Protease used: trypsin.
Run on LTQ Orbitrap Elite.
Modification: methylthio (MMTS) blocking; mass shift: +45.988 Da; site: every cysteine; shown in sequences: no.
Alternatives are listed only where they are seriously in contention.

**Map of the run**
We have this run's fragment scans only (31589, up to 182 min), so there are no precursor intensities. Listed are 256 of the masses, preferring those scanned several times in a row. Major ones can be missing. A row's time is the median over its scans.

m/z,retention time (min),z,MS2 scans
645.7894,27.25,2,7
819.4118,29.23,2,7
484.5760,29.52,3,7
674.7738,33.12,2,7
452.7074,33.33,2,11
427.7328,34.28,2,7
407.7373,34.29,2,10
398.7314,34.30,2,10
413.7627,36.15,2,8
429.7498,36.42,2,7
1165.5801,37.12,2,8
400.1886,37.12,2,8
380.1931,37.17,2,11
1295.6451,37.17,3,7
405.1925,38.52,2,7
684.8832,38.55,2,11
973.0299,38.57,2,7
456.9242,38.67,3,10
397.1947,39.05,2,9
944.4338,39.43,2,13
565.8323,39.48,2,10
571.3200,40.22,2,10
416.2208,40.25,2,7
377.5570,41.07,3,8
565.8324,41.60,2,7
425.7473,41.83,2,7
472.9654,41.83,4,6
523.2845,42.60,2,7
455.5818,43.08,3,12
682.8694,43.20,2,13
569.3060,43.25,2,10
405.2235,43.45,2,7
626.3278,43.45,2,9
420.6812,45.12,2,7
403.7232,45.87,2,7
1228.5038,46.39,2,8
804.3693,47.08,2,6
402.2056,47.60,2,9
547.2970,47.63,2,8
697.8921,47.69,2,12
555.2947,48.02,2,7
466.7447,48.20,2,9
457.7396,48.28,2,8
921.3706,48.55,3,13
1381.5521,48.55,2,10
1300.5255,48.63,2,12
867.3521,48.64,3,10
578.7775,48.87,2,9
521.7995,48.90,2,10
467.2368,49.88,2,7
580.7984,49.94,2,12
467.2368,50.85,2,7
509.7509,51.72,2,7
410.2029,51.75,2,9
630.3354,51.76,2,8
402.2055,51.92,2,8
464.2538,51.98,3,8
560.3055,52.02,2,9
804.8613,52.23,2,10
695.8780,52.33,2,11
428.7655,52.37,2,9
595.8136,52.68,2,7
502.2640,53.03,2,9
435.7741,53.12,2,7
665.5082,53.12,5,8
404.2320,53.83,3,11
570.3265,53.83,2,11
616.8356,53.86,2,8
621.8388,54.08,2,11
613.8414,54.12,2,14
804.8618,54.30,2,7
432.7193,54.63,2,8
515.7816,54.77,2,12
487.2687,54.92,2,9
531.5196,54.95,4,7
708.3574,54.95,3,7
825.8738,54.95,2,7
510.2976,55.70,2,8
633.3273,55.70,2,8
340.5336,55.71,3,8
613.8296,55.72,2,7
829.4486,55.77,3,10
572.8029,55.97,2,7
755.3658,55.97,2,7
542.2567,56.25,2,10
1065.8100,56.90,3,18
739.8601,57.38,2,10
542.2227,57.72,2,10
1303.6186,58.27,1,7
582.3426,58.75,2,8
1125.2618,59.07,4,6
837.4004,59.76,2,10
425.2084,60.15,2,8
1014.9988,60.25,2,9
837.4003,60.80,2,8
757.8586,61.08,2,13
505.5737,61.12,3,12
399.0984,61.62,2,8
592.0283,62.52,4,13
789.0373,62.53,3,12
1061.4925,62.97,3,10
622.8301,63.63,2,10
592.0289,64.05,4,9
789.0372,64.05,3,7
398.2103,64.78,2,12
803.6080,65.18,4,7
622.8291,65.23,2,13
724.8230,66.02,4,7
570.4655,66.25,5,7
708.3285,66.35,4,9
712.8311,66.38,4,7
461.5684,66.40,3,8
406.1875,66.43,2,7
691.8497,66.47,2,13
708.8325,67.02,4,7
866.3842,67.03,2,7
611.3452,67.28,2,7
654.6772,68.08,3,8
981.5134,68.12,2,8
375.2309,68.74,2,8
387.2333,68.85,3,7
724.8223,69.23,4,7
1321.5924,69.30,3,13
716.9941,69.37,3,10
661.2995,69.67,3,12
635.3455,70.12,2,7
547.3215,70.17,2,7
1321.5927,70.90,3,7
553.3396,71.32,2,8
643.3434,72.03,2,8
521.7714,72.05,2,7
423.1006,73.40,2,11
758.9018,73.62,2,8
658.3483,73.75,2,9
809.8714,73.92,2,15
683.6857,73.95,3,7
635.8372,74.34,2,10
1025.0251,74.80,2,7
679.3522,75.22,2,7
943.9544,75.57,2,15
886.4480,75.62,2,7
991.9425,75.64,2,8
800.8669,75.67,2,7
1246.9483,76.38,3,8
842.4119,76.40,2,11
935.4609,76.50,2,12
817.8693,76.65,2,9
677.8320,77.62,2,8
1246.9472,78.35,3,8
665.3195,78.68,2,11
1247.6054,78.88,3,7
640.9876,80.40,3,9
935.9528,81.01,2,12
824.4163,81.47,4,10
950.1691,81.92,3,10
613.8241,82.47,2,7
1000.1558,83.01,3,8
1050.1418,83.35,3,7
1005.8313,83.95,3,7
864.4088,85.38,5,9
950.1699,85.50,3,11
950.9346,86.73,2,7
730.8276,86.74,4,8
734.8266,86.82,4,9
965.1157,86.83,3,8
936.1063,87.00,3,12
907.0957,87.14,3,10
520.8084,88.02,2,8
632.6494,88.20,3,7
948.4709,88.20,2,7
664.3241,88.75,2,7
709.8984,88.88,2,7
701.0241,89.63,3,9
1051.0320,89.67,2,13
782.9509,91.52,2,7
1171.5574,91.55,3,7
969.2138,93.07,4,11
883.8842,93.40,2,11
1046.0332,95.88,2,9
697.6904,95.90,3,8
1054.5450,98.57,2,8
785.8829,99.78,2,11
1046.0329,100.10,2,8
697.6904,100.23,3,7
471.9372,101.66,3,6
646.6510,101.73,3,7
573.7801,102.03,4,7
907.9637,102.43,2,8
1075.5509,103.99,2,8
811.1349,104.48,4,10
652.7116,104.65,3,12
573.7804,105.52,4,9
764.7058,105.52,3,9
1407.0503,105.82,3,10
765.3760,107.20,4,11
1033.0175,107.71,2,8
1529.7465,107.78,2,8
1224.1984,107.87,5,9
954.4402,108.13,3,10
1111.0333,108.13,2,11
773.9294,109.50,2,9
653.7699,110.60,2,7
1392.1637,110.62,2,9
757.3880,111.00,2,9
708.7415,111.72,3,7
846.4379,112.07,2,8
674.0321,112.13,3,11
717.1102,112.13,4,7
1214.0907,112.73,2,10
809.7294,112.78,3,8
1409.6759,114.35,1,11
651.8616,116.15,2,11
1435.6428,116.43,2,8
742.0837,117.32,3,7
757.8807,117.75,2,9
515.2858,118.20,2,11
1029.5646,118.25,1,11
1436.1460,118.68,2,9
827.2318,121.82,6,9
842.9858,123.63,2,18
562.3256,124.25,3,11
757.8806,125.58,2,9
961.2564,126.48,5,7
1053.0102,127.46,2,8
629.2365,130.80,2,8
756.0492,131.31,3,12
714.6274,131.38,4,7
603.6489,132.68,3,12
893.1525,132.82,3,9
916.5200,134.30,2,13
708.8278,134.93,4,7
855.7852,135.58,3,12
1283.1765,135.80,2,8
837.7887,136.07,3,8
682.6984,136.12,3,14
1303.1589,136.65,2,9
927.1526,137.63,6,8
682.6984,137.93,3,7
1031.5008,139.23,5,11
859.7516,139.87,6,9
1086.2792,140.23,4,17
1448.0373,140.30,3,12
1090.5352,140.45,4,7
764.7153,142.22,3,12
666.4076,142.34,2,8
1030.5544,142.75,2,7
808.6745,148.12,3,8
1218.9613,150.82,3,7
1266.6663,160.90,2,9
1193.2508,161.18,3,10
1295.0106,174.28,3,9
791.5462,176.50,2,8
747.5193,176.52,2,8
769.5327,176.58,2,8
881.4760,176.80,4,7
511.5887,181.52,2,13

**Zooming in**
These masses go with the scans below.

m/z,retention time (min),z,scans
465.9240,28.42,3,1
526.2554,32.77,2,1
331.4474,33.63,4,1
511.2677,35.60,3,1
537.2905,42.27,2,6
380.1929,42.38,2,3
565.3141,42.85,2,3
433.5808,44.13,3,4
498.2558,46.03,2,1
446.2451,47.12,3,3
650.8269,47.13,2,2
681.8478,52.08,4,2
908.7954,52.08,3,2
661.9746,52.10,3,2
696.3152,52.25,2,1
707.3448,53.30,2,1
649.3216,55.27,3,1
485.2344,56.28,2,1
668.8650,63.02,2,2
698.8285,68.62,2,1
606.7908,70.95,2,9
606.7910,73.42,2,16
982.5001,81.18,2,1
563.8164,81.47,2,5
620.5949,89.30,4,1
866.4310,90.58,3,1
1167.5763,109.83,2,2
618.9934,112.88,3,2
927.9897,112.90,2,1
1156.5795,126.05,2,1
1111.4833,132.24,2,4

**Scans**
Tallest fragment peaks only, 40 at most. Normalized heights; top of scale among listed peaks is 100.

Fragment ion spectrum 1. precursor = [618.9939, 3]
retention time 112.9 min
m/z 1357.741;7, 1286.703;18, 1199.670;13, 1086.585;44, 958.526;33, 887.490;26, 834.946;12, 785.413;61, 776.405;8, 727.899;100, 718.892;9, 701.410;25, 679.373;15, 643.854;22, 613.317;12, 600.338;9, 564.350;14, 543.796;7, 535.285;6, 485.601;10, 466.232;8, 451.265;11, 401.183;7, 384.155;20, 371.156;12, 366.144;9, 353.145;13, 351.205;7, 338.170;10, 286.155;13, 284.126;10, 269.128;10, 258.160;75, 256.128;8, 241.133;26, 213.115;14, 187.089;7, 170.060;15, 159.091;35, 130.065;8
Putative IDs:
  WVDPASIQAWHLLYR | 99%
Interpreted peaks:
m/z 1357.741;7 "y11+", 1286.703;18 "y10+", 1199.670;13 "y9+", 1086.585;44 "y8+", 958.526;33 "y7+", 887.490;26 "y6+", 834.946;12 "y14++", 785.413;61 "y13++", 776.405;8 "y13-H2O++", 727.899;100 "y12++", 718.892;9 "y12-H2O++", 701.410;25 "y5+", 679.373;15 "y11++", 643.854;22 "y10++", 613.317;12 "prec-NH3+++", 600.338;9 "y9++", 564.350;14 "y4+", 543.796;7 "y8++", 535.285;6 "y8-NH3++", 485.601;10 "y12+++", 466.232;8 "?", 451.265;11 "y3+", 401.183;7 "b3+", 384.155;20 "?", 371.156;12 "int DPAS", 366.144;9 "?", 353.145;13 "?", 351.205;7 "y5++", 338.170;10 "?", 286.155;13 "b2+", 284.126;10 "int DPA", 269.128;10 "?", 258.160;75 "a2+", 256.128;8 "int PAS", 241.133;26 "?", 213.115;14 "?", 187.089;7 "?", 170.060;15 "?", 159.091;35 "imm W", 130.065;8 "?"

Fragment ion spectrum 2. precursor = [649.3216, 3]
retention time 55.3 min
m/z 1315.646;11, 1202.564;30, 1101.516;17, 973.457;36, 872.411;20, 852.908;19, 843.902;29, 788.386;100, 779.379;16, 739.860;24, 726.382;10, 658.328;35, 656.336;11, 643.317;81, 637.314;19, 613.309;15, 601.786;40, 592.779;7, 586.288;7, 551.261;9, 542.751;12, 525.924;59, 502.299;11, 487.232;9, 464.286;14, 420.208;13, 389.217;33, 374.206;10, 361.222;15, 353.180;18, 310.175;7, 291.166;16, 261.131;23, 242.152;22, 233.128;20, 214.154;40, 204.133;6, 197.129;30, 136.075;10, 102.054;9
Putative IDs:
  QIEPYLTQTSEQVE(-18.01)GNK | 55%
  QIEPYLTQTSE(-18.01)QVEGNK | 20%
  QIEPYLTQTS(-18.01)EQVEGNK | 10%
Interpreted peaks, assuming the first:
m/z 1315.646;11 "y12+", 1202.564;30 "y11+", 1101.516;17 "y10+", 973.457;36 "y9+", 872.411;20 "y8+", 852.908;19 "y15++", 843.902;29 "y15-H2O++", 788.386;100 "y14++", 779.379;16 "y14-H2O++", 739.860;24 "y13++", 726.382;10 "b6-H2O+", 658.328;35 "y12++", 656.336;11 "y6+", 643.317;81 "prec-H2O+++", 637.314;19 "?", 613.309;15 "?", 601.786;40 "y11++", 592.779;7 "y11-H2O++", 586.288;7 "?", 551.261;9 "y10++", 542.751;12 "y10-NH3++", 525.924;59 "y14+++", 502.299;11 "?", 487.232;9 "y9++", 464.286;14 "?", 420.208;13 "?", 389.217;33 "?", 374.206;10 "int PYL", 361.222;15 "?", 353.180;18 "b3-H2O+", 310.175;7 "?", 291.166;16 "?", 261.131;23 "?", 242.152;22 "b2+", 233.128;20 "?", 214.154;40 "a2+", 204.133;6 "?", 197.129;30 "?", 136.075;10 "imm Y", 102.054;9 "imm E"

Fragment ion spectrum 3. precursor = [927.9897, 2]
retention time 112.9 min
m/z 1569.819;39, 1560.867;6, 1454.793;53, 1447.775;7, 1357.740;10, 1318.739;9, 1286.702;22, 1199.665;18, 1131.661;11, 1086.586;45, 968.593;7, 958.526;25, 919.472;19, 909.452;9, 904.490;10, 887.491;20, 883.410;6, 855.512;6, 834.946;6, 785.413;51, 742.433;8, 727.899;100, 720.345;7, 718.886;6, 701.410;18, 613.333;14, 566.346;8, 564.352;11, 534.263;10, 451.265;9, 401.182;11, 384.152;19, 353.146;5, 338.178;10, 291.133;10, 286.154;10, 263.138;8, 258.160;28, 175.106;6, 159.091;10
Same neutral mass as scan 1, in a different charge state and at about the same time. Recurring here: scan 1's y7+, y8+, y9+, y10+, y11+, y12++, y13++ and y14++.
Putative IDs:
  WVDPASIQAWHLLYR | 99%
Interpreted peaks:
m/z 1569.819;39 "y13+", 1560.867;6 "?", 1454.793;53 "y12+", 1447.775;7 "?", 1357.740;10 "y11+", 1318.739;9 "?", 1286.702;22 "y10+", 1199.665;18 "y9+", 1131.661;11 "?", 1086.586;45 "y8+", 968.593;7 "?", 958.526;25 "y7+", 919.472;19 "prec-NH3++", 909.452;9 "?", 904.490;10 "?", 887.491;20 "y6+", 883.410;6 "?", 855.512;6 "?", 834.946;6 "y14++", 785.413;51 "y13++", 742.433;8 "?", 727.899;100 "y12++", 720.345;7 "?", 718.886;6 "?", 701.410;18 "y5+", 613.333;14 "?", 566.346;8 "?", 564.352;11 "y4+", 534.263;10 "?", 451.265;9 "y3+", 401.182;11 "b3+", 384.152;19 "?", 353.146;5 "?", 338.178;10 "?", 291.133;10 "?", 286.154;10 "b2+", 263.138;8 "?", 258.160;28 "a2+", 175.106;6 "?", 159.091;10 "imm W"

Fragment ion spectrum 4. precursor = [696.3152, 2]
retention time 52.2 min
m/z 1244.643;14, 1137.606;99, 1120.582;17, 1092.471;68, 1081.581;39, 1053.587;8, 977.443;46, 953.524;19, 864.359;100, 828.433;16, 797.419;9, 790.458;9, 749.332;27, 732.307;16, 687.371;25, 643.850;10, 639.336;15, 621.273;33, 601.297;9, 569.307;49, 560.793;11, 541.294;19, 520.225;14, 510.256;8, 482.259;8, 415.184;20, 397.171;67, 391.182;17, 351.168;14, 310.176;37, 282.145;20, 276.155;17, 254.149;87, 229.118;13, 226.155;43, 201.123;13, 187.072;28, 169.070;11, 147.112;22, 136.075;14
Putative IDs:
  EGLDLDQTEDEK | 99%
Interpreted peaks:
m/z 1244.643;14 "?", 1137.606;99 "?", 1120.582;17 "?", 1092.471;68 "y9+", 1081.581;39 "?", 1053.587;8 "?", 977.443;46 "y8+", 953.524;19 "?", 864.359;100 "y7+", 828.433;16 "?", 797.419;9 "?", 790.458;9 "?", 749.332;27 "y6+", 732.307;16 "y6-NH3+", 687.371;25 "?", 643.850;10 "?", 639.336;15 "?", 621.273;33 "y5+", 601.297;9 "?", 569.307;49 "?", 560.793;11 "?", 541.294;19 "?", 520.225;14 "y4+", 510.256;8 "b5-H2O+", 482.259;8 "?", 415.184;20 "b4+", 397.171;67 "b4-H2O+", 391.182;17 "y3+", 351.168;14 "?", 310.176;37 "?", 282.145;20 "b3-H2O+", 276.155;17 "y2+", 254.149;87 "?", 229.118;13 "int LD", 226.155;43 "?", 201.123;13 "int LD-CO", 187.072;28 "b2+", 169.070;11 "?", 147.112;22 "y1+", 136.075;14 "?"

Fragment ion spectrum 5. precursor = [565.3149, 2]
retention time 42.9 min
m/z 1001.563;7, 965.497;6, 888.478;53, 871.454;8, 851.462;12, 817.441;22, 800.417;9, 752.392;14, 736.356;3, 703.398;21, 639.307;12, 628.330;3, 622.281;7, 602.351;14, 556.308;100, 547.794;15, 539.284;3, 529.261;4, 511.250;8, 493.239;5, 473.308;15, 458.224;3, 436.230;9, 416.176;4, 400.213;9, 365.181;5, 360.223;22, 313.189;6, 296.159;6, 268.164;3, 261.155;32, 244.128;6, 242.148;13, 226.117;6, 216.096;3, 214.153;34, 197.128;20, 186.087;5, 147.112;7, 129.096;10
Putative IDs: no confident match

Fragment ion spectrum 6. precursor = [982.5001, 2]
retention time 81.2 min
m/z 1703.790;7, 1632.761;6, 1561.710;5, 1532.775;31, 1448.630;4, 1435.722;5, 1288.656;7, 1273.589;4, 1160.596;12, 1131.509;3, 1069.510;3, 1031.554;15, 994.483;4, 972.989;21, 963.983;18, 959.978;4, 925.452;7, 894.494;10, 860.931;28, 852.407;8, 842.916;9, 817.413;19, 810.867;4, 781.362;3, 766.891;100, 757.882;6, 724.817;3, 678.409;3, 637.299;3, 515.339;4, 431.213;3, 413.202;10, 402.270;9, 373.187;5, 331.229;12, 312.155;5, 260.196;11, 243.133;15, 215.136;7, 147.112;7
Putative IDs:
  LESTPFQEHSEYLAALK with an M+1 precursor | 99%
Interpreted peaks:
m/z 1703.790;7 "b15+", 1632.761;6 "b14+", 1561.710;5 "b13+", 1532.775;31 "y13+", 1448.630;4 "b12+", 1435.722;5 "y12+", 1288.656;7 "y11+", 1273.589;4 "?", 1160.596;12 "y10+", 1131.509;3 "?", 1069.510;3 "?", 1031.554;15 "y9+", 994.483;4 "?", 972.989;21 "prec-H2O++", 963.983;18 "?", 959.978;4 "?", 925.452;7 "y16++", 894.494;10 "y8+", 860.931;28 "y15++", 852.407;8 "b15++", 842.916;9 "?", 817.413;19 "y14++", 810.867;4 "?", 781.362;3 "b13++", 766.891;100 "y13++", 757.882;6 "y13-H2O++", 724.817;3 "b12++", 678.409;3 "y6+", 637.299;3 "?", 515.339;4 "?", 431.213;3 "b4+", 413.202;10 "b4-H2O+", 402.270;9 "y4+", 373.187;5 "int PFQ", 331.229;12 "y3+", 312.155;5 "b3-H2O+", 260.196;11 "y2+", 243.133;15 "b2+", 215.136;7 "a2+", 147.112;7 "y1+"

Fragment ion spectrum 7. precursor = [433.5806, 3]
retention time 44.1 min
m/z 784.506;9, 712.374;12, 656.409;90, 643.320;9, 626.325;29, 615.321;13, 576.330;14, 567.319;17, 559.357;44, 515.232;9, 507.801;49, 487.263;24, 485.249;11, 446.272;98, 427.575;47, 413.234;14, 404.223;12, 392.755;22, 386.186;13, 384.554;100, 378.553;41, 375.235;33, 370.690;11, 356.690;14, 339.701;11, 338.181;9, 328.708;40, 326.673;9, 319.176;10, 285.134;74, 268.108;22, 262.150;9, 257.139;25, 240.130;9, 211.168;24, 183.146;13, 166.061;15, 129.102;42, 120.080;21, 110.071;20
Putative IDs:
  FHTEKPLALSR | 99%
Interpreted peaks:
m/z 784.506;9 "y7+", 712.374;12 "?", 656.409;90 "y6+", 643.320;9 "b5+", 626.325;29 "?", 615.321;13 "a5+", 576.330;14 "y10++", 567.319;17 "y10-H2O++", 559.357;44 "y5+", 515.232;9 "?", 507.801;49 "y9++", 487.263;24 "?", 485.249;11 "?", 446.272;98 "y4+", 427.575;47 "prec-H2O+++", 413.234;14 "?", 404.223;12 "?", 392.755;22 "y7++", 386.186;13 "b3+", 384.554;100 "y10+++", 378.553;41 "?", 375.235;33 "y3+", 370.690;11 "b6++", 356.690;14 "?", 339.701;11 "?", 338.181;9 "?", 328.708;40 "y6++", 326.673;9 "?", 319.176;10 "?", 285.134;74 "b2+", 268.108;22 "?", 262.150;9 "y2+", 257.139;25 "a2+", 240.130;9 "?", 211.168;24 "?", 183.146;13 "?", 166.061;15 "?", 129.102;42 "?", 120.080;21 "imm F", 110.071;20 "imm H"

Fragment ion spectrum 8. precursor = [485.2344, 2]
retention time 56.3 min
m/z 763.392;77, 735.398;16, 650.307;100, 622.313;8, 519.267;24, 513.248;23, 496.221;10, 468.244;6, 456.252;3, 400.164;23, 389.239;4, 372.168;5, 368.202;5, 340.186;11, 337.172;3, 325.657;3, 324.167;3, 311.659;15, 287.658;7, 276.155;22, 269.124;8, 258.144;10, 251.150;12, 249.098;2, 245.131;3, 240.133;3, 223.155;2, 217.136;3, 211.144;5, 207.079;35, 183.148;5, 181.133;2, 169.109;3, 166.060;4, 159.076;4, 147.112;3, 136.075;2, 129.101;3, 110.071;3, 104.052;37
Putative IDs:
  IHPGNMLMG | 90%
Interpreted peaks:
m/z 763.392;77 "b7+", 735.398;16 "a7+", 650.307;100 "b6+", 622.313;8 "a6+", 519.267;24 "b5+", 513.248;23 "int PGNML", 496.221;10 "?", 468.244;6 "?", 456.252;3 "?", 400.164;23 "int PGNM", 389.239;4 "?", 372.168;5 "?", 368.202;5 "?", 340.186;11 "?", 337.172;3 "?", 325.657;3 "b6++", 324.167;3 "?", 311.659;15 "?", 287.658;7 "?", 276.155;22 "?", 269.124;8 "int PGN", 258.144;10 "?", 251.150;12 "b2+", 249.098;2 "?", 245.131;3 "int ML", 240.133;3 "?", 223.155;2 "a2+", 217.136;3 "int ML-CO", 211.144;5 "?", 207.079;35 "y2+", 183.148;5 "?", 181.133;2 "?", 169.109;3 "?", 166.060;4 "?", 159.076;4 "?", 147.112;3 "?", 136.075;2 "?", 129.101;3 "?", 110.071;3 "imm H", 104.052;37 "imm M"

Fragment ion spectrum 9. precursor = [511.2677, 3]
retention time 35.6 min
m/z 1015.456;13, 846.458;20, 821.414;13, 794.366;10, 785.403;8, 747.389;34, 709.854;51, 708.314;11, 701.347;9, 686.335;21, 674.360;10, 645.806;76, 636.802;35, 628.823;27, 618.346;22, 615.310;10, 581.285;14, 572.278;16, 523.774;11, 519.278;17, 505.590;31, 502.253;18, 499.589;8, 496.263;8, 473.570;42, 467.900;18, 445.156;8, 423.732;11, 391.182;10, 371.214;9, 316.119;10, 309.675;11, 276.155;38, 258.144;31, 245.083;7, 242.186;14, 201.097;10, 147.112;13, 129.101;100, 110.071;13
Putative IDs:
  LKEDAEVEVKDEK | 99%
Interpreted peaks:
m/z 1015.456;13 "?", 846.458;20 "y7+", 821.414;13 "?", 794.366;10 "?", 785.403;8 "b7+", 747.389;34 "y6+", 709.854;51 "y12++", 708.314;11 "?", 701.347;9 "y12-NH3++", 686.335;21 "b6+", 674.360;10 "?", 645.806;76 "y11++", 636.802;35 "y11-H2O++", 628.823;27 "b11++", 618.346;22 "y5+", 615.310;10 "?", 581.285;14 "y10++", 572.278;16 "y10-H2O++", 523.774;11 "y9++", 519.278;17 "y4+", 505.590;31 "prec-NH3+++", 502.253;18 "y4-NH3+", 499.589;8 "?", 496.263;8 "?", 473.570;42 "y12+++", 467.900;18 "?", 445.156;8 "int EDAE", 423.732;11 "y7++", 391.182;10 "y3+", 371.214;9 "?", 316.119;10 "?", 309.675;11 "y5++", 276.155;38 "y2+", 258.144;31 "y2-H2O+", 245.083;7 "?", 242.186;14 "b2+", 201.097;10 "?", 147.112;13 "y1+", 129.101;100 "y1-H2O+", 110.071;13 "?"

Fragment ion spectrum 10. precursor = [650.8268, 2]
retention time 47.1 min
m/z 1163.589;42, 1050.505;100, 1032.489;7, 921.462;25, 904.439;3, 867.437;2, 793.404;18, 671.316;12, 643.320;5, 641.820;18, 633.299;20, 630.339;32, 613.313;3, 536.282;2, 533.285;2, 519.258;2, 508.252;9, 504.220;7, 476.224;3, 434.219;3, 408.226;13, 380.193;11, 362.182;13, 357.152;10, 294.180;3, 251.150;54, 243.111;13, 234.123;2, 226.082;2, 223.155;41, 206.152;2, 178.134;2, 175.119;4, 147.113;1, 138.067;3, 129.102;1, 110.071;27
Putative IDs:
  HLEQYPVQMR | 99%
Interpreted peaks:
m/z 1163.589;42 "y9+", 1050.505;100 "y8+", 1032.489;7 "y8-H2O+", 921.462;25 "y7+", 904.439;3 "y7-NH3+", 867.437;2 "b7+", 793.404;18 "y6+", 671.316;12 "b5+", 643.320;5 "a5+", 641.820;18 "prec-H2O++", 633.299;20 "?", 630.339;32 "y5+", 613.313;3 "y5-NH3+", 536.282;2 "?", 533.285;2 "y4+", 519.258;2 "?", 508.252;9 "b4+", 504.220;7 "?", 476.224;3 "?", 434.219;3 "y3+", 408.226;13 "?", 380.193;11 "b3+", 362.182;13 "b3-H2O+", 357.152;10 "?", 294.180;3 "?", 251.150;54 "b2+", 243.111;13 "?", 234.123;2 "?", 226.082;2 "?", 223.155;41 "a2+", 206.152;2 "?", 178.134;2 "?", 175.119;4 "y1+", 147.113;1 "?", 138.067;3 "?", 129.102;1 "?", 110.071;27 "imm H"

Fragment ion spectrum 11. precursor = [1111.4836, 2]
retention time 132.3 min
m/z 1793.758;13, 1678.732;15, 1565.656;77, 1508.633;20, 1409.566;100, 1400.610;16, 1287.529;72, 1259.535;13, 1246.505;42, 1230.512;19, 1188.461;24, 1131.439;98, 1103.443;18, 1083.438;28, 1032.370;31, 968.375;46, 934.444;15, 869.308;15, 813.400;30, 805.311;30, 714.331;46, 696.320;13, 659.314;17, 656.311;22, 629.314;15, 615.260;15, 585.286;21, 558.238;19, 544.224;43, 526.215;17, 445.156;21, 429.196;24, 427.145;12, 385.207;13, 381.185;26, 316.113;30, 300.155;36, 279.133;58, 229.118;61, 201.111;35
Putative IDs: unassigned

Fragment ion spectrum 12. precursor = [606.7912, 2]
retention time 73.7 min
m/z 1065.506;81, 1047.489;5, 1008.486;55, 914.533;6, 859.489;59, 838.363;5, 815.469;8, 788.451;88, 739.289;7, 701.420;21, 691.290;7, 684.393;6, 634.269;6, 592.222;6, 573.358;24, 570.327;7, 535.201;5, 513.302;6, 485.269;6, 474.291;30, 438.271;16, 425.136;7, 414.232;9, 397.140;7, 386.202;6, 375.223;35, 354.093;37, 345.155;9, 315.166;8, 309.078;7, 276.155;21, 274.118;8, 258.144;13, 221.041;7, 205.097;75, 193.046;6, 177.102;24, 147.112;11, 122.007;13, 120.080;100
Putative IDs:
  FGCASQVVVEK | 99%
Interpreted peaks:
m/z 1065.506;81 "y10+", 1047.489;5 "y10-H2O+", 1008.486;55 "y9+", 914.533;6 "?", 859.489;59 "y8+", 838.363;5 "b8+", 815.469;8 "?", 788.451;88 "y7+", 739.289;7 "b7+", 701.420;21 "y6+", 691.290;7 "?", 684.393;6 "y6-NH3+", 634.269;6 "?", 592.222;6 "?", 573.358;24 "y5+", 570.327;7 "?", 535.201;5 "?", 513.302;6 "?", 485.269;6 "?", 474.291;30 "y4+", 438.271;16 "?", 425.136;7 "?", 414.232;9 "int SQVV", 397.140;7 "?", 386.202;6 "int ASQV", 375.223;35 "y3+", 354.093;37 "b3+", 345.155;9 "?", 315.166;8 "int SQV", 309.078;7 "?", 276.155;21 "y2+", 274.118;8 "?", 258.144;13 "y2-H2O+", 221.041;7 "int CA", 205.097;75 "b2+", 193.046;6 "int CA-CO", 177.102;24 "a2+", 147.112;11 "y1+", 122.007;13 "?", 120.080;100 "imm F"

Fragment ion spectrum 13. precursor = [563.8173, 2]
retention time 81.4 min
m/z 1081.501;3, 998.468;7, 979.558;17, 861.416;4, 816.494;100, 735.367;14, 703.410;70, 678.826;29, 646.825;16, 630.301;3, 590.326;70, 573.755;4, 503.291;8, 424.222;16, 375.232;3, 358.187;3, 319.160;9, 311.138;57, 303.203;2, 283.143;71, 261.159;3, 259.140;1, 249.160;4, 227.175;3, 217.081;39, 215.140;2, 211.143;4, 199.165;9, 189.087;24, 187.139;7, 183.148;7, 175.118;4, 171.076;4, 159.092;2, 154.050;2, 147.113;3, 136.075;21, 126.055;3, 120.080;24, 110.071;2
Putative IDs:
  FYLISQLSR | 99%
Interpreted peaks:
m/z 1081.501;3 "?", 998.468;7 "?", 979.558;17 "y8+", 861.416;4 "?", 816.494;100 "y7+", 735.367;14 "b6-NH3+", 703.410;70 "y6+", 678.826;29 "?", 646.825;16 "?", 630.301;3 "?", 590.326;70 "y5+", 573.755;4 "?", 503.291;8 "y4+", 424.222;16 "b3+", 375.232;3 "y3+", 358.187;3 "?", 319.160;9 "?", 311.138;57 "b2+", 303.203;2 "?", 283.143;71 "a2+", 261.159;3 "?", 259.140;1 "?", 249.160;4 "?", 227.175;3 "int LI", 217.081;39 "?", 215.140;2 "?", 211.143;4 "?", 199.165;9 "?", 189.087;24 "?", 187.139;7 "?", 183.148;7 "?", 175.118;4 "y1+", 171.076;4 "?", 159.092;2 "?", 154.050;2 "?", 147.113;3 "?", 136.075;21 "imm Y", 126.055;3 "?", 120.080;24 "imm F", 110.071;2 "?"

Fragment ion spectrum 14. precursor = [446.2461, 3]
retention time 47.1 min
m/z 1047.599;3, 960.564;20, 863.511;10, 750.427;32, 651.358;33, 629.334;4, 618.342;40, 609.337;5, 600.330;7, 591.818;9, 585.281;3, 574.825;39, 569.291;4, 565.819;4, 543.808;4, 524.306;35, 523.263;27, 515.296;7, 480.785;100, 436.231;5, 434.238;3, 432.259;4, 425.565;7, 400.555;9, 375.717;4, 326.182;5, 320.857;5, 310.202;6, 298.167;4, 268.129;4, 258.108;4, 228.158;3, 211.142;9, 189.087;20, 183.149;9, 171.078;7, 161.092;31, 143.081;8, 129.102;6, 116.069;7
Putative IDs:
  TSTSPIVKSFNR | 99%
Interpreted peaks:
m/z 1047.599;3 "y9+", 960.564;20 "y8+", 863.511;10 "y7+", 750.427;32 "y6+", 651.358;33 "y5+", 629.334;4 "?", 618.342;40 "y11++", 609.337;5 "y11-H2O++", 600.330;7 "?", 591.818;9 "?", 585.281;3 "?", 574.825;39 "y10++", 569.291;4 "b6-H2O+", 565.819;4 "y10-H2O++", 543.808;4 "?", 524.306;35 "y9++", 523.263;27 "y4+", 515.296;7 "y9-H2O++", 480.785;100 "y8++", 436.231;5 "y3+", 434.238;3 "?", 432.259;4 "y7++", 425.565;7 "?", 400.555;9 "?", 375.717;4 "y6++", 326.182;5 "y5++", 320.857;5 "?", 310.202;6 "?", 298.167;4 "?", 268.129;4 "?", 258.108;4 "?", 228.158;3 "?", 211.142;9 "int PI", 189.087;20 "b2+", 183.149;9 "int PI-CO", 171.078;7 "b2-H2O+", 161.092;31 "a2+", 143.081;8 "?", 129.102;6 "?", 116.069;7 "?"

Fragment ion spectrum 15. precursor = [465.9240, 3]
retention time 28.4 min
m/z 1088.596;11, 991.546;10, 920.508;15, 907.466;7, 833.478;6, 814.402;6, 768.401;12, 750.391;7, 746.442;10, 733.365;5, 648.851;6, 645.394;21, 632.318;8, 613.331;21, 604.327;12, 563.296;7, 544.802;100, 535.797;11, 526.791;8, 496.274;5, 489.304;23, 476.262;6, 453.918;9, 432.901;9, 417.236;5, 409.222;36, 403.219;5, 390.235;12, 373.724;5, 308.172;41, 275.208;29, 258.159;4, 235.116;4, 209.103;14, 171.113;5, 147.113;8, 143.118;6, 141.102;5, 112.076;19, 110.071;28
Putative IDs:
  HAVINDQ(+0.98)KKDVK | 50%
Interpreted peaks:
m/z 1088.596;11 "y9+", 991.546;10 "?", 920.508;15 "?", 907.466;7 "b8+", 833.478;6 "?", 814.402;6 "?", 768.401;12 "?", 750.391;7 "?", 746.442;10 "y6+", 733.365;5 "?", 648.851;6 "?", 645.394;21 "?", 632.318;8 "b6-H2O+", 613.331;21 "?", 604.327;12 "?", 563.296;7 "?", 544.802;100 "y9++", 535.797;11 "y9-H2O++", 526.791;8 "?", 496.274;5 "?", 489.304;23 "y4+", 476.262;6 "?", 453.918;9 "?", 432.901;9 "?", 417.236;5 "?", 409.222;36 "?", 403.219;5 "?", 390.235;12 "?", 373.724;5 "y6++", 308.172;41 "b3+", 275.208;29 "?", 258.159;4 "?", 235.116;4 "?", 209.103;14 "b2+", 171.113;5 "int AV", 147.113;8 "y1+", 143.118;6 "int AV-CO", 141.102;5 "?", 112.076;19 "?", 110.071;28 "imm H"

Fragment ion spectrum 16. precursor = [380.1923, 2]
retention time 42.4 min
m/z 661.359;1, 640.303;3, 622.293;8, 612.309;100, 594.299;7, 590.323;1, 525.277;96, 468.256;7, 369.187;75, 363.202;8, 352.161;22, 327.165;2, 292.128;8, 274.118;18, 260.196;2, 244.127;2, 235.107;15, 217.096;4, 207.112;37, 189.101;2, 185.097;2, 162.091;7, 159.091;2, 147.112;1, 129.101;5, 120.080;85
Putative IDs:
  FSGVPD(-18.01)R | 85%
Interpreted peaks:
m/z 661.359;1 "?", 640.303;3 "?", 622.293;8 "?", 612.309;100 "y6+", 594.299;7 "y6-H2O+", 590.323;1 "?", 525.277;96 "y5+", 468.256;7 "y4+", 369.187;75 "y3+", 363.202;8 "?", 352.161;22 "y3-NH3+", 327.165;2 "?", 292.128;8 "b3+", 274.118;18 "b3-H2O+", 260.196;2 "?", 244.127;2 "int SGV", 235.107;15 "b2+", 217.096;4 "b2-H2O+", 207.112;37 "a2+", 189.101;2 "?", 185.097;2 "?", 162.091;7 "?", 159.091;2 "?", 147.112;1 "?", 129.101;5 "?", 120.080;85 "imm F"

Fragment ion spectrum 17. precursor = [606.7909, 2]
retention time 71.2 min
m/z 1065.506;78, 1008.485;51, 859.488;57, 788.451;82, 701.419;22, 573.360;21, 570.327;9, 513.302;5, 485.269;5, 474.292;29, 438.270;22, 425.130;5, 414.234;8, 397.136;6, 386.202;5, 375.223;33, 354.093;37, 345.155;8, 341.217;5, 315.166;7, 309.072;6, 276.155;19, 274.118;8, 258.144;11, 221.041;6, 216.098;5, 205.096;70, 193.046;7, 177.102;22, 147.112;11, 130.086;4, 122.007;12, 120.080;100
The same precursor as scan 12, but 3 min earlier. The peaks in common include scan 12's y3+, y4+, y5+, y6+, y7+, y8+, y9+ and y10+.
Putative IDs:
  FGCASQVVVEK | 99%
Interpreted peaks:
m/z 1065.506;78 "y10+", 1008.485;51 "y9+", 859.488;57 "y8+", 788.451;82 "y7+", 701.419;22 "y6+", 573.360;21 "y5+", 570.327;9 "?", 513.302;5 "?", 485.269;5 "?", 474.292;29 "y4+", 438.270;22 "?", 425.130;5 "b4+", 414.234;8 "int SQVV", 397.136;6 "a4+", 386.202;5 "int ASQV", 375.223;33 "y3+", 354.093;37 "b3+", 345.155;8 "?", 341.217;5 "?", 315.166;7 "int SQV", 309.072;6 "?", 276.155;19 "y2+", 274.118;8 "?", 258.144;11 "y2-H2O+", 221.041;6 "int CA", 216.098;5 "int SQ", 205.096;70 "b2+", 193.046;7 "int CA-CO", 177.102;22 "a2+", 147.112;11 "y1+", 130.086;4 "y1-NH3+", 122.007;12 "?", 120.080;100 "imm F"

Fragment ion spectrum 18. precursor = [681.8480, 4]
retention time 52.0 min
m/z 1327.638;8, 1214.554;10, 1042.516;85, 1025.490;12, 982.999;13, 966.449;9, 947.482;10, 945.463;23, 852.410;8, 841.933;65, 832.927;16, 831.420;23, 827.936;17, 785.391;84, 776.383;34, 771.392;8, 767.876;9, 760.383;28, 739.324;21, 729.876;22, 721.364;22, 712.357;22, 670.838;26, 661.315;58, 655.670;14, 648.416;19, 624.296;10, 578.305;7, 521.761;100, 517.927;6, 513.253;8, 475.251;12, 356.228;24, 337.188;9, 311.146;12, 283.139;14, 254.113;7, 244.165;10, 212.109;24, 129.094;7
Putative IDs:
  KVQPEVDKETGETQIPNAVSDNTPK | 90%
Interpreted peaks:
m/z 1327.638;8 "?", 1214.554;10 "?", 1042.516;85 "y10+", 1025.490;12 "y10-NH3+", 982.999;13 "b18++", 966.449;9 "?", 947.482;10 "b17++", 945.463;23 "y9+", 852.410;8 "?", 841.933;65 "b15++", 832.927;16 "b15-H2O++", 831.420;23 "y8+", 827.936;17 "?", 785.391;84 "b14++", 776.383;34 "b14-H2O++", 771.392;8 "?", 767.876;9 "?", 760.383;28 "y7+", 739.324;21 "?", 729.876;22 "?", 721.364;22 "b13++", 712.357;22 "b13-H2O++", 670.838;26 "b12++", 661.315;58 "y6+", 655.670;14 "b18+++", 648.416;19 "?", 624.296;10 "?", 578.305;7 "y11++", 521.761;100 "y10++", 517.927;6 "?", 513.253;8 "y10-NH3++", 475.251;12 "?", 356.228;24 "b3+", 337.188;9 "?", 311.146;12 "?", 283.139;14 "int PNA", 254.113;7 "?", 244.165;10 "y2+", 212.109;24 "?", 129.094;7 "?"

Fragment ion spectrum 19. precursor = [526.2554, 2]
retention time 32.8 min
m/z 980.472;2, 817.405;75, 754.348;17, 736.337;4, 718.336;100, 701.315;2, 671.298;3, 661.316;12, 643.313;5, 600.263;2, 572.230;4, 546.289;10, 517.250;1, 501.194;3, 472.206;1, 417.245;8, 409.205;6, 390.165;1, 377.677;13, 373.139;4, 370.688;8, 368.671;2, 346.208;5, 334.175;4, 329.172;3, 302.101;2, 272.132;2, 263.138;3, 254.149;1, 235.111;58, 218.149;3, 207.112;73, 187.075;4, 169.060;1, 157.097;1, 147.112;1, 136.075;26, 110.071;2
Putative IDs:
  AYVGDEAQAK | 99%
Interpreted peaks:
m/z 980.472;2 "y9+", 817.405;75 "y8+", 754.348;17 "?", 736.337;4 "?", 718.336;100 "y7+", 701.315;2 "y7-NH3+", 671.298;3 "?", 661.316;12 "y6+", 643.313;5 "?", 600.263;2 "?", 572.230;4 "?", 546.289;10 "y5+", 517.250;1 "prec-H2O++", 501.194;3 "?", 472.206;1 "?", 417.245;8 "y4+", 409.205;6 "y8++", 390.165;1 "?", 377.677;13 "?", 373.139;4 "?", 370.688;8 "?", 368.671;2 "?", 346.208;5 "y3+", 334.175;4 "b3+", 329.172;3 "?", 302.101;2 "?", 272.132;2 "?", 263.138;3 "int YV", 254.149;1 "?", 235.111;58 "b2+", 218.149;3 "y2+", 207.112;73 "a2+", 187.075;4 "?", 169.060;1 "?", 157.097;1 "int VG", 147.112;1 "y1+", 136.075;26 "imm Y", 110.071;2 "?"

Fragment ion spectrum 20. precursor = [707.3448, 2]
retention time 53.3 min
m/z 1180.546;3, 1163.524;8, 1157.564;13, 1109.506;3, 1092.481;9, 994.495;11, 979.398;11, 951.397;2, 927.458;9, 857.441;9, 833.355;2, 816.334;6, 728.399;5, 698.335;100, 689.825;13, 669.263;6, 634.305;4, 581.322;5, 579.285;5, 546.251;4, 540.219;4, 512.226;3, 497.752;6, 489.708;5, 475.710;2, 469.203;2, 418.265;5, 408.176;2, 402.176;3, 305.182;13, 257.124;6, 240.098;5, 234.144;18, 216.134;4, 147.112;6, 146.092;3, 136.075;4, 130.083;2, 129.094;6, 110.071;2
Putative IDs:
  QQYHEFYLASK | 99%
Interpreted peaks:
m/z 1180.546;3 "b9+", 1163.524;8 "b9-NH3+", 1157.564;13 "y9+", 1109.506;3 "b8+", 1092.481;9 "b8-NH3+", 994.495;11 "y8+", 979.398;11 "b7-NH3+", 951.397;2 "?", 927.458;9 "?", 857.441;9 "y7+", 833.355;2 "b6+", 816.334;6 "b6-NH3+", 728.399;5 "y6+", 698.335;100 "prec-H2O++", 689.825;13 "?", 669.263;6 "b5-NH3+", 634.305;4 "y10-H2O++", 581.322;5 "y5+", 579.285;5 "y9++", 546.251;4 "b8-H2O++", 540.219;4 "b4-NH3+", 512.226;3 "?", 497.752;6 "y8++", 489.708;5 "b7-H2O++", 475.710;2 "?", 469.203;2 "?", 418.265;5 "y4+", 408.176;2 "b6-H2O++", 402.176;3 "b3-H2O+", 305.182;13 "y3+", 257.124;6 "b2+", 240.098;5 "b2-NH3+", 234.144;18 "y2+", 216.134;4 "y2-H2O+", 147.112;6 "y1+", 146.092;3 "?", 136.075;4 "imm Y", 130.083;2 "?", 129.094;6 "?", 110.071;2 "imm H"

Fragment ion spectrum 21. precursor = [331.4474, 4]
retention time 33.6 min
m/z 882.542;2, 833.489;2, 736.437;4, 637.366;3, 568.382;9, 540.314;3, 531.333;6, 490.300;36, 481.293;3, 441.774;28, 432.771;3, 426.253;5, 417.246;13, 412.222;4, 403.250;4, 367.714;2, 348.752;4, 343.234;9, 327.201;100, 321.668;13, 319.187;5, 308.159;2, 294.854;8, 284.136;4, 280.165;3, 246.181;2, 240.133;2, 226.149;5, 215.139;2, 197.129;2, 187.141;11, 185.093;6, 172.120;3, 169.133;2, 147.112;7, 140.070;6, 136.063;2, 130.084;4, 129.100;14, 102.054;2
Putative IDs:
  ETLPGEKPKPVK | 99%
Interpreted peaks:
m/z 882.542;2 "y8+", 833.489;2 "?", 736.437;4 "?", 637.366;3 "int PGEKPK", 568.382;9 "y5+", 540.314;3 "?", 531.333;6 "?", 490.300;36 "y9++", 481.293;3 "y9-H2O++", 441.774;28 "y8++", 432.771;3 "y8-H2O++", 426.253;5 "?", 417.246;13 "?", 412.222;4 "?", 403.250;4 "?", 367.714;2 "?", 348.752;4 "?", 343.234;9 "y3+", 327.201;100 "y9+++", 321.668;13 "?", 319.187;5 "?", 308.159;2 "?", 294.854;8 "y8+++", 284.136;4 "?", 280.165;3 "?", 246.181;2 "y2+", 240.133;2 "?", 226.149;5 "?", 215.139;2 "int TL", 197.129;2 "int PV", 187.141;11 "?", 185.093;6 "?", 172.120;3 "y3++", 169.133;2 "int PV-CO", 147.112;7 "y1+", 140.070;6 "?", 136.063;2 "?", 130.084;4 "?", 129.100;14 "y1-H2O+", 102.054;2 "a1+"

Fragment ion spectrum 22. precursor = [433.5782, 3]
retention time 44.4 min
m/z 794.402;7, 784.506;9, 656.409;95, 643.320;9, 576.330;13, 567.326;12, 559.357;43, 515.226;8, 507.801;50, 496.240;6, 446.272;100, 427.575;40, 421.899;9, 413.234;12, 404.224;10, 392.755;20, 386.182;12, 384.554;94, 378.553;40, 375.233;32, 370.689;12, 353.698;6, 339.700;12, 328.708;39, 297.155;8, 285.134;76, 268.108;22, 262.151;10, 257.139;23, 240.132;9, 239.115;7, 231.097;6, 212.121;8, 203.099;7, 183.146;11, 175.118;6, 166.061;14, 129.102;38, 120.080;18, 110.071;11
Same precursor as scan 7 and at about the same time. Shared peaks include that scan's y5+, y6+, y6++, y7+, y7++, y9++, y10++ and y10+++.
Putative IDs:
  FHTEKPLALSR | 99%
Interpreted peaks:
m/z 794.402;7 "?", 784.506;9 "y7+", 656.409;95 "y6+", 643.320;9 "b5+", 576.330;13 "y10++", 567.326;12 "y10-H2O++", 559.357;43 "y5+", 515.226;8 "b4+", 507.801;50 "y9++", 496.240;6 "?", 446.272;100 "y4+", 427.575;40 "prec-H2O+++", 421.899;9 "?", 413.234;12 "?", 404.224;10 "?", 392.755;20 "y7++", 386.182;12 "b3+", 384.554;94 "y10+++", 378.553;40 "?", 375.233;32 "y3+", 370.689;12 "b6++", 353.698;6 "?", 339.700;12 "?", 328.708;39 "y6++", 297.155;8 "?", 285.134;76 "b2+", 268.108;22 "?", 262.151;10 "y2+", 257.139;23 "a2+", 240.132;9 "?", 239.115;7 "int HT", 231.097;6 "int TE", 212.121;8 "?", 203.099;7 "?", 183.146;11 "?", 175.118;6 "y1+", 166.061;14 "?", 129.102;38 "?", 120.080;18 "imm F", 110.071;11 "imm H"

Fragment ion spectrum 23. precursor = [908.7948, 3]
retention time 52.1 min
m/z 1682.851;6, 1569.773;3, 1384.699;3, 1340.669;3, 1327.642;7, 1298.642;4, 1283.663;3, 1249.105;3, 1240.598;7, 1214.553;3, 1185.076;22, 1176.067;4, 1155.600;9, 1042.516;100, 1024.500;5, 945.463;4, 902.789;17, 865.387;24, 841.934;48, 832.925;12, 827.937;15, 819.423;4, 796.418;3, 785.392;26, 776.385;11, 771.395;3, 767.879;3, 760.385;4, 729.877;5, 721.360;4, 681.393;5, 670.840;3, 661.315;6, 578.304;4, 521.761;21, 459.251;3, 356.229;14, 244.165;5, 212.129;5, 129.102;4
The same neutral mass as scan 18, at another charge and at about the same time. The peaks in common include that scan's b15++, y2+, y6+, y7+, y9+, y10+, y10++ and y11++.
Putative IDs:
  KVQPEVDKETGETQIPNAVSDNTPK | 99%
Interpreted peaks:
m/z 1682.851;6 "b15+", 1569.773;3 "b14+", 1384.699;3 "y13+", 1340.669;3 "b12+", 1327.642;7 "?", 1298.642;4 "y24++", 1283.663;3 "y12+", 1249.105;3 "y23++", 1240.598;7 "y23-NH3++", 1214.553;3 "?", 1185.076;22 "y22++", 1176.067;4 "y22-H2O++", 1155.600;9 "y11+", 1042.516;100 "y10+", 1024.500;5 "y10-H2O+", 945.463;4 "y9+", 902.789;17 "prec-H2O+++", 865.387;24 "?", 841.934;48 "b15++", 832.925;12 "b15-H2O++", 827.937;15 "?", 819.423;4 "?", 796.418;3 "b7+", 785.392;26 "b14++", 776.385;11 "b14-H2O++", 771.395;3 "?", 767.879;3 "?", 760.385;4 "y7+", 729.877;5 "?", 721.360;4 "b13++", 681.393;5 "b6+", 670.840;3 "b12++", 661.315;6 "y6+", 578.304;4 "y11++", 521.761;21 "y10++", 459.251;3 "?", 356.229;14 "b3+", 244.165;5 "y2+", 212.129;5 "?", 129.102;4 "y1-H2O+"

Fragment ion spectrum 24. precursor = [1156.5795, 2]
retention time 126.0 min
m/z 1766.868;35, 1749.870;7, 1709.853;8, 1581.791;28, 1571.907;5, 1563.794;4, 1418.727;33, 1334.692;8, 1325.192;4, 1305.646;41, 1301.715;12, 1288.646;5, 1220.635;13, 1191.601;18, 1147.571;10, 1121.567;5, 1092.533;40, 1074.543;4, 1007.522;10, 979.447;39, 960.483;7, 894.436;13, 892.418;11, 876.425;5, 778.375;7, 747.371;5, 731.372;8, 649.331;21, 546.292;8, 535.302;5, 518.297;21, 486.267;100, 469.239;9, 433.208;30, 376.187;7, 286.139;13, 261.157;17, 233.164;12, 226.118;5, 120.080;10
Putative IDs:
  FIDGIGQYLNVLSNEYPQNK | 99%
Interpreted peaks:
m/z 1766.868;35 "y15+", 1749.870;7 "?", 1709.853;8 "y14+", 1581.791;28 "y13+", 1571.907;5 "?", 1563.794;4 "y13-H2O+", 1418.727;33 "y12+", 1334.692;8 "?", 1325.192;4 "?", 1305.646;41 "y11+", 1301.715;12 "?", 1288.646;5 "?", 1220.635;13 "b11+", 1191.601;18 "y10+", 1147.571;10 "prec-H2O++", 1121.567;5 "b10+", 1092.533;40 "y9+", 1074.543;4 "y19-NH3++", 1007.522;10 "b9+", 979.447;39 "y8+", 960.483;7 "y17-NH3++", 894.436;13 "b8+", 892.418;11 "y7+", 876.425;5 "b8-H2O+", 778.375;7 "y6+", 747.371;5 "?", 731.372;8 "b7+", 649.331;21 "y5+", 546.292;8 "b5+", 535.302;5 "?", 518.297;21 "a5+", 486.267;100 "y4+", 469.239;9 "y4-NH3+", 433.208;30 "b4+", 376.187;7 "b3+", 286.139;13 "int IDG", 261.157;17 "b2+", 233.164;12 "a2+", 226.118;5 "int PQ", 120.080;10 "imm F"

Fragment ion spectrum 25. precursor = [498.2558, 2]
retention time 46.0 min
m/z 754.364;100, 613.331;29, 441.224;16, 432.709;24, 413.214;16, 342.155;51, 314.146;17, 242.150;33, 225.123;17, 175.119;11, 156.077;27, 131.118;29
Putative IDs:
  LQGQQVWH | 99%
Interpreted peaks:
m/z 754.364;100 "y6+", 613.331;29 "?", 441.224;16 "y3+", 432.709;24 "?", 413.214;16 "int GQQV", 342.155;51 "y2+", 314.146;17 "int QGQ", 242.150;33 "b2+", 225.123;17 "b2-NH3+", 175.119;11 "?", 156.077;27 "y1+", 131.118;29 "?"

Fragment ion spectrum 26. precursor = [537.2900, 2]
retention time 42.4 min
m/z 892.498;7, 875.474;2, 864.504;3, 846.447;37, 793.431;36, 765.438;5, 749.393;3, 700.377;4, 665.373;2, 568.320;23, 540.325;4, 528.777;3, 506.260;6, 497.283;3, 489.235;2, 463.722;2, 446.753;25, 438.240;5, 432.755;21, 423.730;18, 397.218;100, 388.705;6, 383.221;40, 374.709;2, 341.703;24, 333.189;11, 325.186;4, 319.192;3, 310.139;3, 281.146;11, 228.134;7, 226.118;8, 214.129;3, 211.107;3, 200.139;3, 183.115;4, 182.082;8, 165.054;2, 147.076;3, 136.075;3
Putative IDs:
  LNPSRPVYQ | 98%
Interpreted peaks:
m/z 892.498;7 "?", 875.474;2 "?", 864.504;3 "?", 846.447;37 "y7+", 793.431;36 "?", 765.438;5 "?", 749.393;3 "y6+", 700.377;4 "int PSRPVY", 665.373;2 "b6+", 568.320;23 "b5+", 540.325;4 "a5+", 528.777;3 "prec-NH3++", 506.260;6 "y4+", 497.283;3 "?", 489.235;2 "y4-NH3+", 463.722;2 "?", 446.753;25 "?", 438.240;5 "?", 432.755;21 "?", 423.730;18 "y7++", 397.218;100 "?", 388.705;6 "?", 383.221;40 "?", 374.709;2 "?", 341.703;24 "?", 333.189;11 "b6++", 325.186;4 "b3+", 319.192;3 "?", 310.139;3 "y2+", 281.146;11 "?", 228.134;7 "b2+", 226.118;8 "?", 214.129;3 "?", 211.107;3 "b2-NH3+", 200.139;3 "a2+", 183.115;4 "?", 182.082;8 "?", 165.054;2 "?", 147.076;3 "y1+", 136.075;3 "imm Y"

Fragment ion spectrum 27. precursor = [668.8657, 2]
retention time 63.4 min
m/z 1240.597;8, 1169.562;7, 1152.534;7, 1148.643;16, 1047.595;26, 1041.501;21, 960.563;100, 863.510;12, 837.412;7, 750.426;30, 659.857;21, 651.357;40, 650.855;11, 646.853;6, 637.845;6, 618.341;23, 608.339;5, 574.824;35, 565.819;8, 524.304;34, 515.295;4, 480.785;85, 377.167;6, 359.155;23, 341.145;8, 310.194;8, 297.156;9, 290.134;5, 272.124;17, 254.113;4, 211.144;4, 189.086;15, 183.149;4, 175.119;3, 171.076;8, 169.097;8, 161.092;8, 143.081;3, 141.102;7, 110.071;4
Same neutral mass as scan 14, at another charge, but 16 min later. Recurring here: scan 14's y6+, y7+, y8+, y8++, y9+, y9++, y10++ and y11++.
Putative IDs:
  TSTSPIVKSFNR | 99%
Interpreted peaks:
m/z 1240.597;8 "?", 1169.562;7 "?", 1152.534;7 "?", 1148.643;16 "y10+", 1047.595;26 "y9+", 1041.501;21 "?", 960.563;100 "y8+", 863.510;12 "y7+", 837.412;7 "?", 750.426;30 "y6+", 659.857;21 "prec-H2O++", 651.357;40 "y5+", 650.855;11 "?", 646.853;6 "?", 637.845;6 "?", 618.341;23 "y11++", 608.339;5 "?", 574.824;35 "y10++", 565.819;8 "y10-H2O++", 524.304;34 "y9++", 515.295;4 "y9-H2O++", 480.785;85 "y8++", 377.167;6 "b4+", 359.155;23 "b4-H2O+", 341.145;8 "?", 310.194;8 "?", 297.156;9 "?", 290.134;5 "b3+", 272.124;17 "b3-H2O+", 254.113;4 "?", 211.144;4 "int PI", 189.086;15 "b2+", 183.149;4 "int PI-CO", 175.119;3 "y1+", 171.076;8 "b2-H2O+", 169.097;8 "?", 161.092;8 "a2+", 143.081;3 "?", 141.102;7 "?", 110.071;4 "?"

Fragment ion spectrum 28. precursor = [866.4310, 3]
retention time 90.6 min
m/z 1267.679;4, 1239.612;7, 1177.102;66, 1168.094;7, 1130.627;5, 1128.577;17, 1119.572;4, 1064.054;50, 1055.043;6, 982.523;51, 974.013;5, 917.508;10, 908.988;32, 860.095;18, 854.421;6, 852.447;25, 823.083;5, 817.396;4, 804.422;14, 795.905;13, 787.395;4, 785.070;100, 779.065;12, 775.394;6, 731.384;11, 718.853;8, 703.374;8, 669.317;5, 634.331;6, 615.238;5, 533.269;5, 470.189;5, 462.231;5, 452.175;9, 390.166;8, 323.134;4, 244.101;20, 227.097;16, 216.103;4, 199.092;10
Putative IDs:
  ENPEYFLLEGHHNVITGLASNNK with an M+1 precursor | 99%
Interpreted peaks:
m/z 1267.679;4 "y12+", 1239.612;7 "?", 1177.102;66 "y21++", 1168.094;7 "y21-H2O++", 1130.627;5 "y11+", 1128.577;17 "y20++", 1119.572;4 "y20-H2O++", 1064.054;50 "y19++", 1055.043;6 "y19-H2O++", 982.523;51 "y18++", 974.013;5 "y18-NH3++", 917.508;10 "y9+", 908.988;32 "y17++", 860.095;18 "prec-H2O+++", 854.421;6 "?", 852.447;25 "y16++", 823.083;5 "y22+++", 817.396;4 "?", 804.422;14 "y8+", 795.905;13 "y15++", 787.395;4 "y8-NH3+", 785.070;100 "y21+++", 779.065;12 "?", 775.394;6 "?", 731.384;11 "y14++", 718.853;8 "?", 703.374;8 "y7+", 669.317;5 "?", 634.331;6 "?", 615.238;5 "b5-H2O+", 533.269;5 "y5+", 470.189;5 "b4+", 462.231;5 "y4+", 452.175;9 "b4-H2O+", 390.166;8 "int PEY", 323.134;4 "b3-H2O+", 244.101;20 "?", 227.097;16 "?", 216.103;4 "?", 199.092;10 "?"

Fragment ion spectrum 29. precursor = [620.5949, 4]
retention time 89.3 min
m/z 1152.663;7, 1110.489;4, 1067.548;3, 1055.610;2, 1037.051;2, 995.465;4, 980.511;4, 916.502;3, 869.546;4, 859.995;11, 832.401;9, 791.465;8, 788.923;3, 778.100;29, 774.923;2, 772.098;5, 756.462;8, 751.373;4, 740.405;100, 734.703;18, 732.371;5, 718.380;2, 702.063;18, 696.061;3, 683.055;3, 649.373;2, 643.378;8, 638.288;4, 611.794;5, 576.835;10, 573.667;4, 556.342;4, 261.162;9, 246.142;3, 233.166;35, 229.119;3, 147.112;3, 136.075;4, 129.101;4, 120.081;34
Putative IDs:
  FLDGTNLHISTKPGEIISPAQIK | 99%
Interpreted peaks:
m/z 1152.663;7 "y11+", 1110.489;4 "?", 1067.548;3 "?", 1055.610;2 "y10+", 1037.051;2 "?", 995.465;4 "?", 980.511;4 "?", 916.502;3 "?", 869.546;4 "y8+", 859.995;11 "y16++", 832.401;9 "?", 791.465;8 "y15++", 788.923;3 "?", 778.100;29 "y22+++", 774.923;2 "?", 772.098;5 "?", 756.462;8 "y7+", 751.373;4 "?", 740.405;100 "y21+++", 734.703;18 "?", 732.371;5 "?", 718.380;2 "?", 702.063;18 "y20+++", 696.061;3 "?", 683.055;3 "y19+++", 649.373;2 "y18+++", 643.378;8 "y6+", 638.288;4 "?", 611.794;5 "?", 576.835;10 "y11++", 573.667;4 "y16+++", 556.342;4 "y5+", 261.162;9 "b2+", 246.142;3 "?", 233.166;35 "a2+", 229.119;3 "int LD", 147.112;3 "y1+", 136.075;4 "?", 129.101;4 "y1-H2O+", 120.081;34 "imm F"

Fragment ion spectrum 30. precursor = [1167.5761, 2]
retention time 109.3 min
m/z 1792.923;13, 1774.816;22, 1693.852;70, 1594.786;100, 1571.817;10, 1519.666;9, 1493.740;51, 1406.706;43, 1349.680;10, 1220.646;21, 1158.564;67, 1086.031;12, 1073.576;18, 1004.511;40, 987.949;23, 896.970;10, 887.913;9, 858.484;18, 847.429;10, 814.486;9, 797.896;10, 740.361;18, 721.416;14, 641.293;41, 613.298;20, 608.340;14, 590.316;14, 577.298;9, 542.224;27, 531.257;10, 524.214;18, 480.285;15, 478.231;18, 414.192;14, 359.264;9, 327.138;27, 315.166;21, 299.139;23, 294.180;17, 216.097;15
Putative IDs:
  SFINQGDWGNREDLINDLVK with an M+1 precursor | 40%
Interpreted peaks:
m/z 1792.923;13 "?", 1774.816;22 "?", 1693.852;70 "?", 1594.786;100 "?", 1571.817;10 "y13+", 1519.666;9 "b13+", 1493.740;51 "?", 1406.706;43 "?", 1349.680;10 "?", 1220.646;21 "?", 1158.564;67 "prec-NH3++", 1086.031;12 "?", 1073.576;18 "?", 1004.511;40 "?", 987.949;23 "b17++", 896.970;10 "?", 887.913;9 "?", 858.484;18 "?", 847.429;10 "?", 814.486;9 "?", 797.896;10 "?", 740.361;18 "?", 721.416;14 "?", 641.293;41 "?", 613.298;20 "?", 608.340;14 "?", 590.316;14 "?", 577.298;9 "?", 542.224;27 "?", 531.257;10 "?", 524.214;18 "?", 480.285;15 "?", 478.231;18 "?", 414.192;14 "?", 359.264;9 "y3+", 327.138;27 "?", 315.166;21 "?", 299.139;23 "?", 294.180;17 "?", 216.097;15 "?"

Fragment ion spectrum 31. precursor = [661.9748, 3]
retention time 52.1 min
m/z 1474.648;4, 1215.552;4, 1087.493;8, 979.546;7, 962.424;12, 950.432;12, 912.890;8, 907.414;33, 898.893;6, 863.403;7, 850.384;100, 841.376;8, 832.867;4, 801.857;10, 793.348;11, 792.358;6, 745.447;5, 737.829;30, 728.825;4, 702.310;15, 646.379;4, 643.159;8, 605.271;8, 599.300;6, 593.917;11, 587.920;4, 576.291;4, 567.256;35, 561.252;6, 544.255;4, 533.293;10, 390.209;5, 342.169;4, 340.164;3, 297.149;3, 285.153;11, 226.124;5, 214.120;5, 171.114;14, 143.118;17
Putative IDs:
  AVNPQAGMQHSAESWGTGR | 99%
Interpreted peaks:
m/z 1474.648;4 "y14+", 1215.552;4 "y11+", 1087.493;8 "y10+", 979.546;7 "?", 962.424;12 "?", 950.432;12 "y9+", 912.890;8 "?", 907.414;33 "y17++", 898.893;6 "y17-NH3++", 863.403;7 "y8+", 850.384;100 "y16++", 841.376;8 "y16-H2O++", 832.867;4 "?", 801.857;10 "y15++", 793.348;11 "y15-NH3++", 792.358;6 "y7+", 745.447;5 "?", 737.829;30 "y14++", 728.825;4 "y14-H2O++", 702.310;15 "y13++", 646.379;4 "?", 643.159;8 "?", 605.271;8 "y17+++", 599.300;6 "?", 593.917;11 "?", 587.920;4 "?", 576.291;4 "y5+", 567.256;35 "y16+++", 561.252;6 "?", 544.255;4 "y10++", 533.293;10 "?", 390.209;5 "y4+", 342.169;4 "?", 340.164;3 "int NPQ", 297.149;3 "?", 285.153;11 "b3+", 226.124;5 "?", 214.120;5 "int VN", 171.114;14 "b2+", 143.118;17 "a2+"

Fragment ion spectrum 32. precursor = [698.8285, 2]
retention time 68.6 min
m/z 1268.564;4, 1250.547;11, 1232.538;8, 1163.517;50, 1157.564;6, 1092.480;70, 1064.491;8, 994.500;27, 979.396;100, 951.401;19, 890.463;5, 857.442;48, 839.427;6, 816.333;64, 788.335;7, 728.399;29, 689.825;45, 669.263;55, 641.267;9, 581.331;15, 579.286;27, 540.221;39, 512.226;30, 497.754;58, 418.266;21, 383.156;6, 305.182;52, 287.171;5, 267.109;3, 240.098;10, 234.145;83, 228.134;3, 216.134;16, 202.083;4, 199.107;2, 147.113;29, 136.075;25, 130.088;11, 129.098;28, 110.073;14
Compared with scan 20, this peptide measures about 17.03 Da lighter. Shared peaks include that scan's y4+, y5+, y6+, y7+, y8+, y8++, y9+ and y9++. Moved by the same mass: scan 20's b2+ to 240.098, b6+ to 816.333, b8+ to 1092.480, b9+ to 1163.517.
Putative IDs:
  (-17.03)-QQYHEFYLASK | 99%
Interpreted peaks:
m/z 1268.564;4 "?", 1250.547;11 "b10+", 1232.538;8 "b10-H2O+", 1163.517;50 "b9+", 1157.564;6 "y9+", 1092.480;70 "b8+", 1064.491;8 "a8+", 994.500;27 "y8+", 979.396;100 "b7+", 951.401;19 "a7+", 890.463;5 "?", 857.442;48 "y7+", 839.427;6 "y7-H2O+", 816.333;64 "b6+", 788.335;7 "a6+", 728.399;29 "y6+", 689.825;45 "prec-H2O++", 669.263;55 "b5+", 641.267;9 "a5+", 581.331;15 "y5+", 579.286;27 "y9++", 540.221;39 "b4+", 512.226;30 "a4+", 497.754;58 "y8++", 418.266;21 "y4+", 383.156;6 "?", 305.182;52 "y3+", 287.171;5 "y3-H2O+", 267.109;3 "int HE", 240.098;10 "b2+", 234.145;83 "y2+", 228.134;3 "?", 216.134;16 "y2-H2O+", 202.083;4 "?", 199.107;2 "?", 147.113;29 "y1+", 136.075;25 "imm Y", 130.088;11 "y1-NH3+", 129.098;28 "?", 110.073;14 "imm H"

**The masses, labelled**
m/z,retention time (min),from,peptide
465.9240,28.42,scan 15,HAVINDQ(+0.98)KKDVK (uncertain)
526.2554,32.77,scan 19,AYVGDEAQAK
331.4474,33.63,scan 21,ETLPGEKPKPVK
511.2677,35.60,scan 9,LKEDAEVEVKDEK
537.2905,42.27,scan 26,LNPSRPVYQ
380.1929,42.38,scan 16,FSGVPD(-18.01)R
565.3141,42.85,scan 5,unknown
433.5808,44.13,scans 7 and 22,FHTEKPLALSR
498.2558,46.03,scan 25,LQGQQVWH
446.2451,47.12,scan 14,TSTSPIVKSFNR
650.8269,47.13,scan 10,HLEQYPVQMR
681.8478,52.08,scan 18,KVQPEVDKETGETQIPNAVSDNTPK
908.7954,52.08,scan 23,KVQPEVDKETGETQIPNAVSDNTPK
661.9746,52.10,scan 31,AVNPQAGMQHSAESWGTGR
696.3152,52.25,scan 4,EGLDLDQTEDEK
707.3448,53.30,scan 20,QQYHEFYLASK
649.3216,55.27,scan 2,QIEPYLTQTSEQVE(-18.01)GNK (site uncertain)
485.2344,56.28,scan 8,IHPGNMLMG
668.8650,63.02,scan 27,TSTSPIVKSFNR
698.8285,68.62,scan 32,(-17.03)-QQYHEFYLASK
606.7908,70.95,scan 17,FGCASQVVVEK
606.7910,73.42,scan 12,FGCASQVVVEK
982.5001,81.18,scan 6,LESTPFQEHSEYLAALK with an M+1 precursor
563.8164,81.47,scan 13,FYLISQLSR
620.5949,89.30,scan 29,FLDGTNLHISTKPGEIISPAQIK
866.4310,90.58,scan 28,ENPEYFLLEGHHNVITGLASNNK with an M+1 precursor
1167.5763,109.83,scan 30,SFINQGDWGNREDLINDLVK with an M+1 precursor (only a guess)
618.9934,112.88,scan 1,WVDPASIQAWHLLYR
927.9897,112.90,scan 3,WVDPASIQAWHLLYR
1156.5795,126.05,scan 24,FIDGIGQYLNVLSNEYPQNK
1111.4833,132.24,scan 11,unknown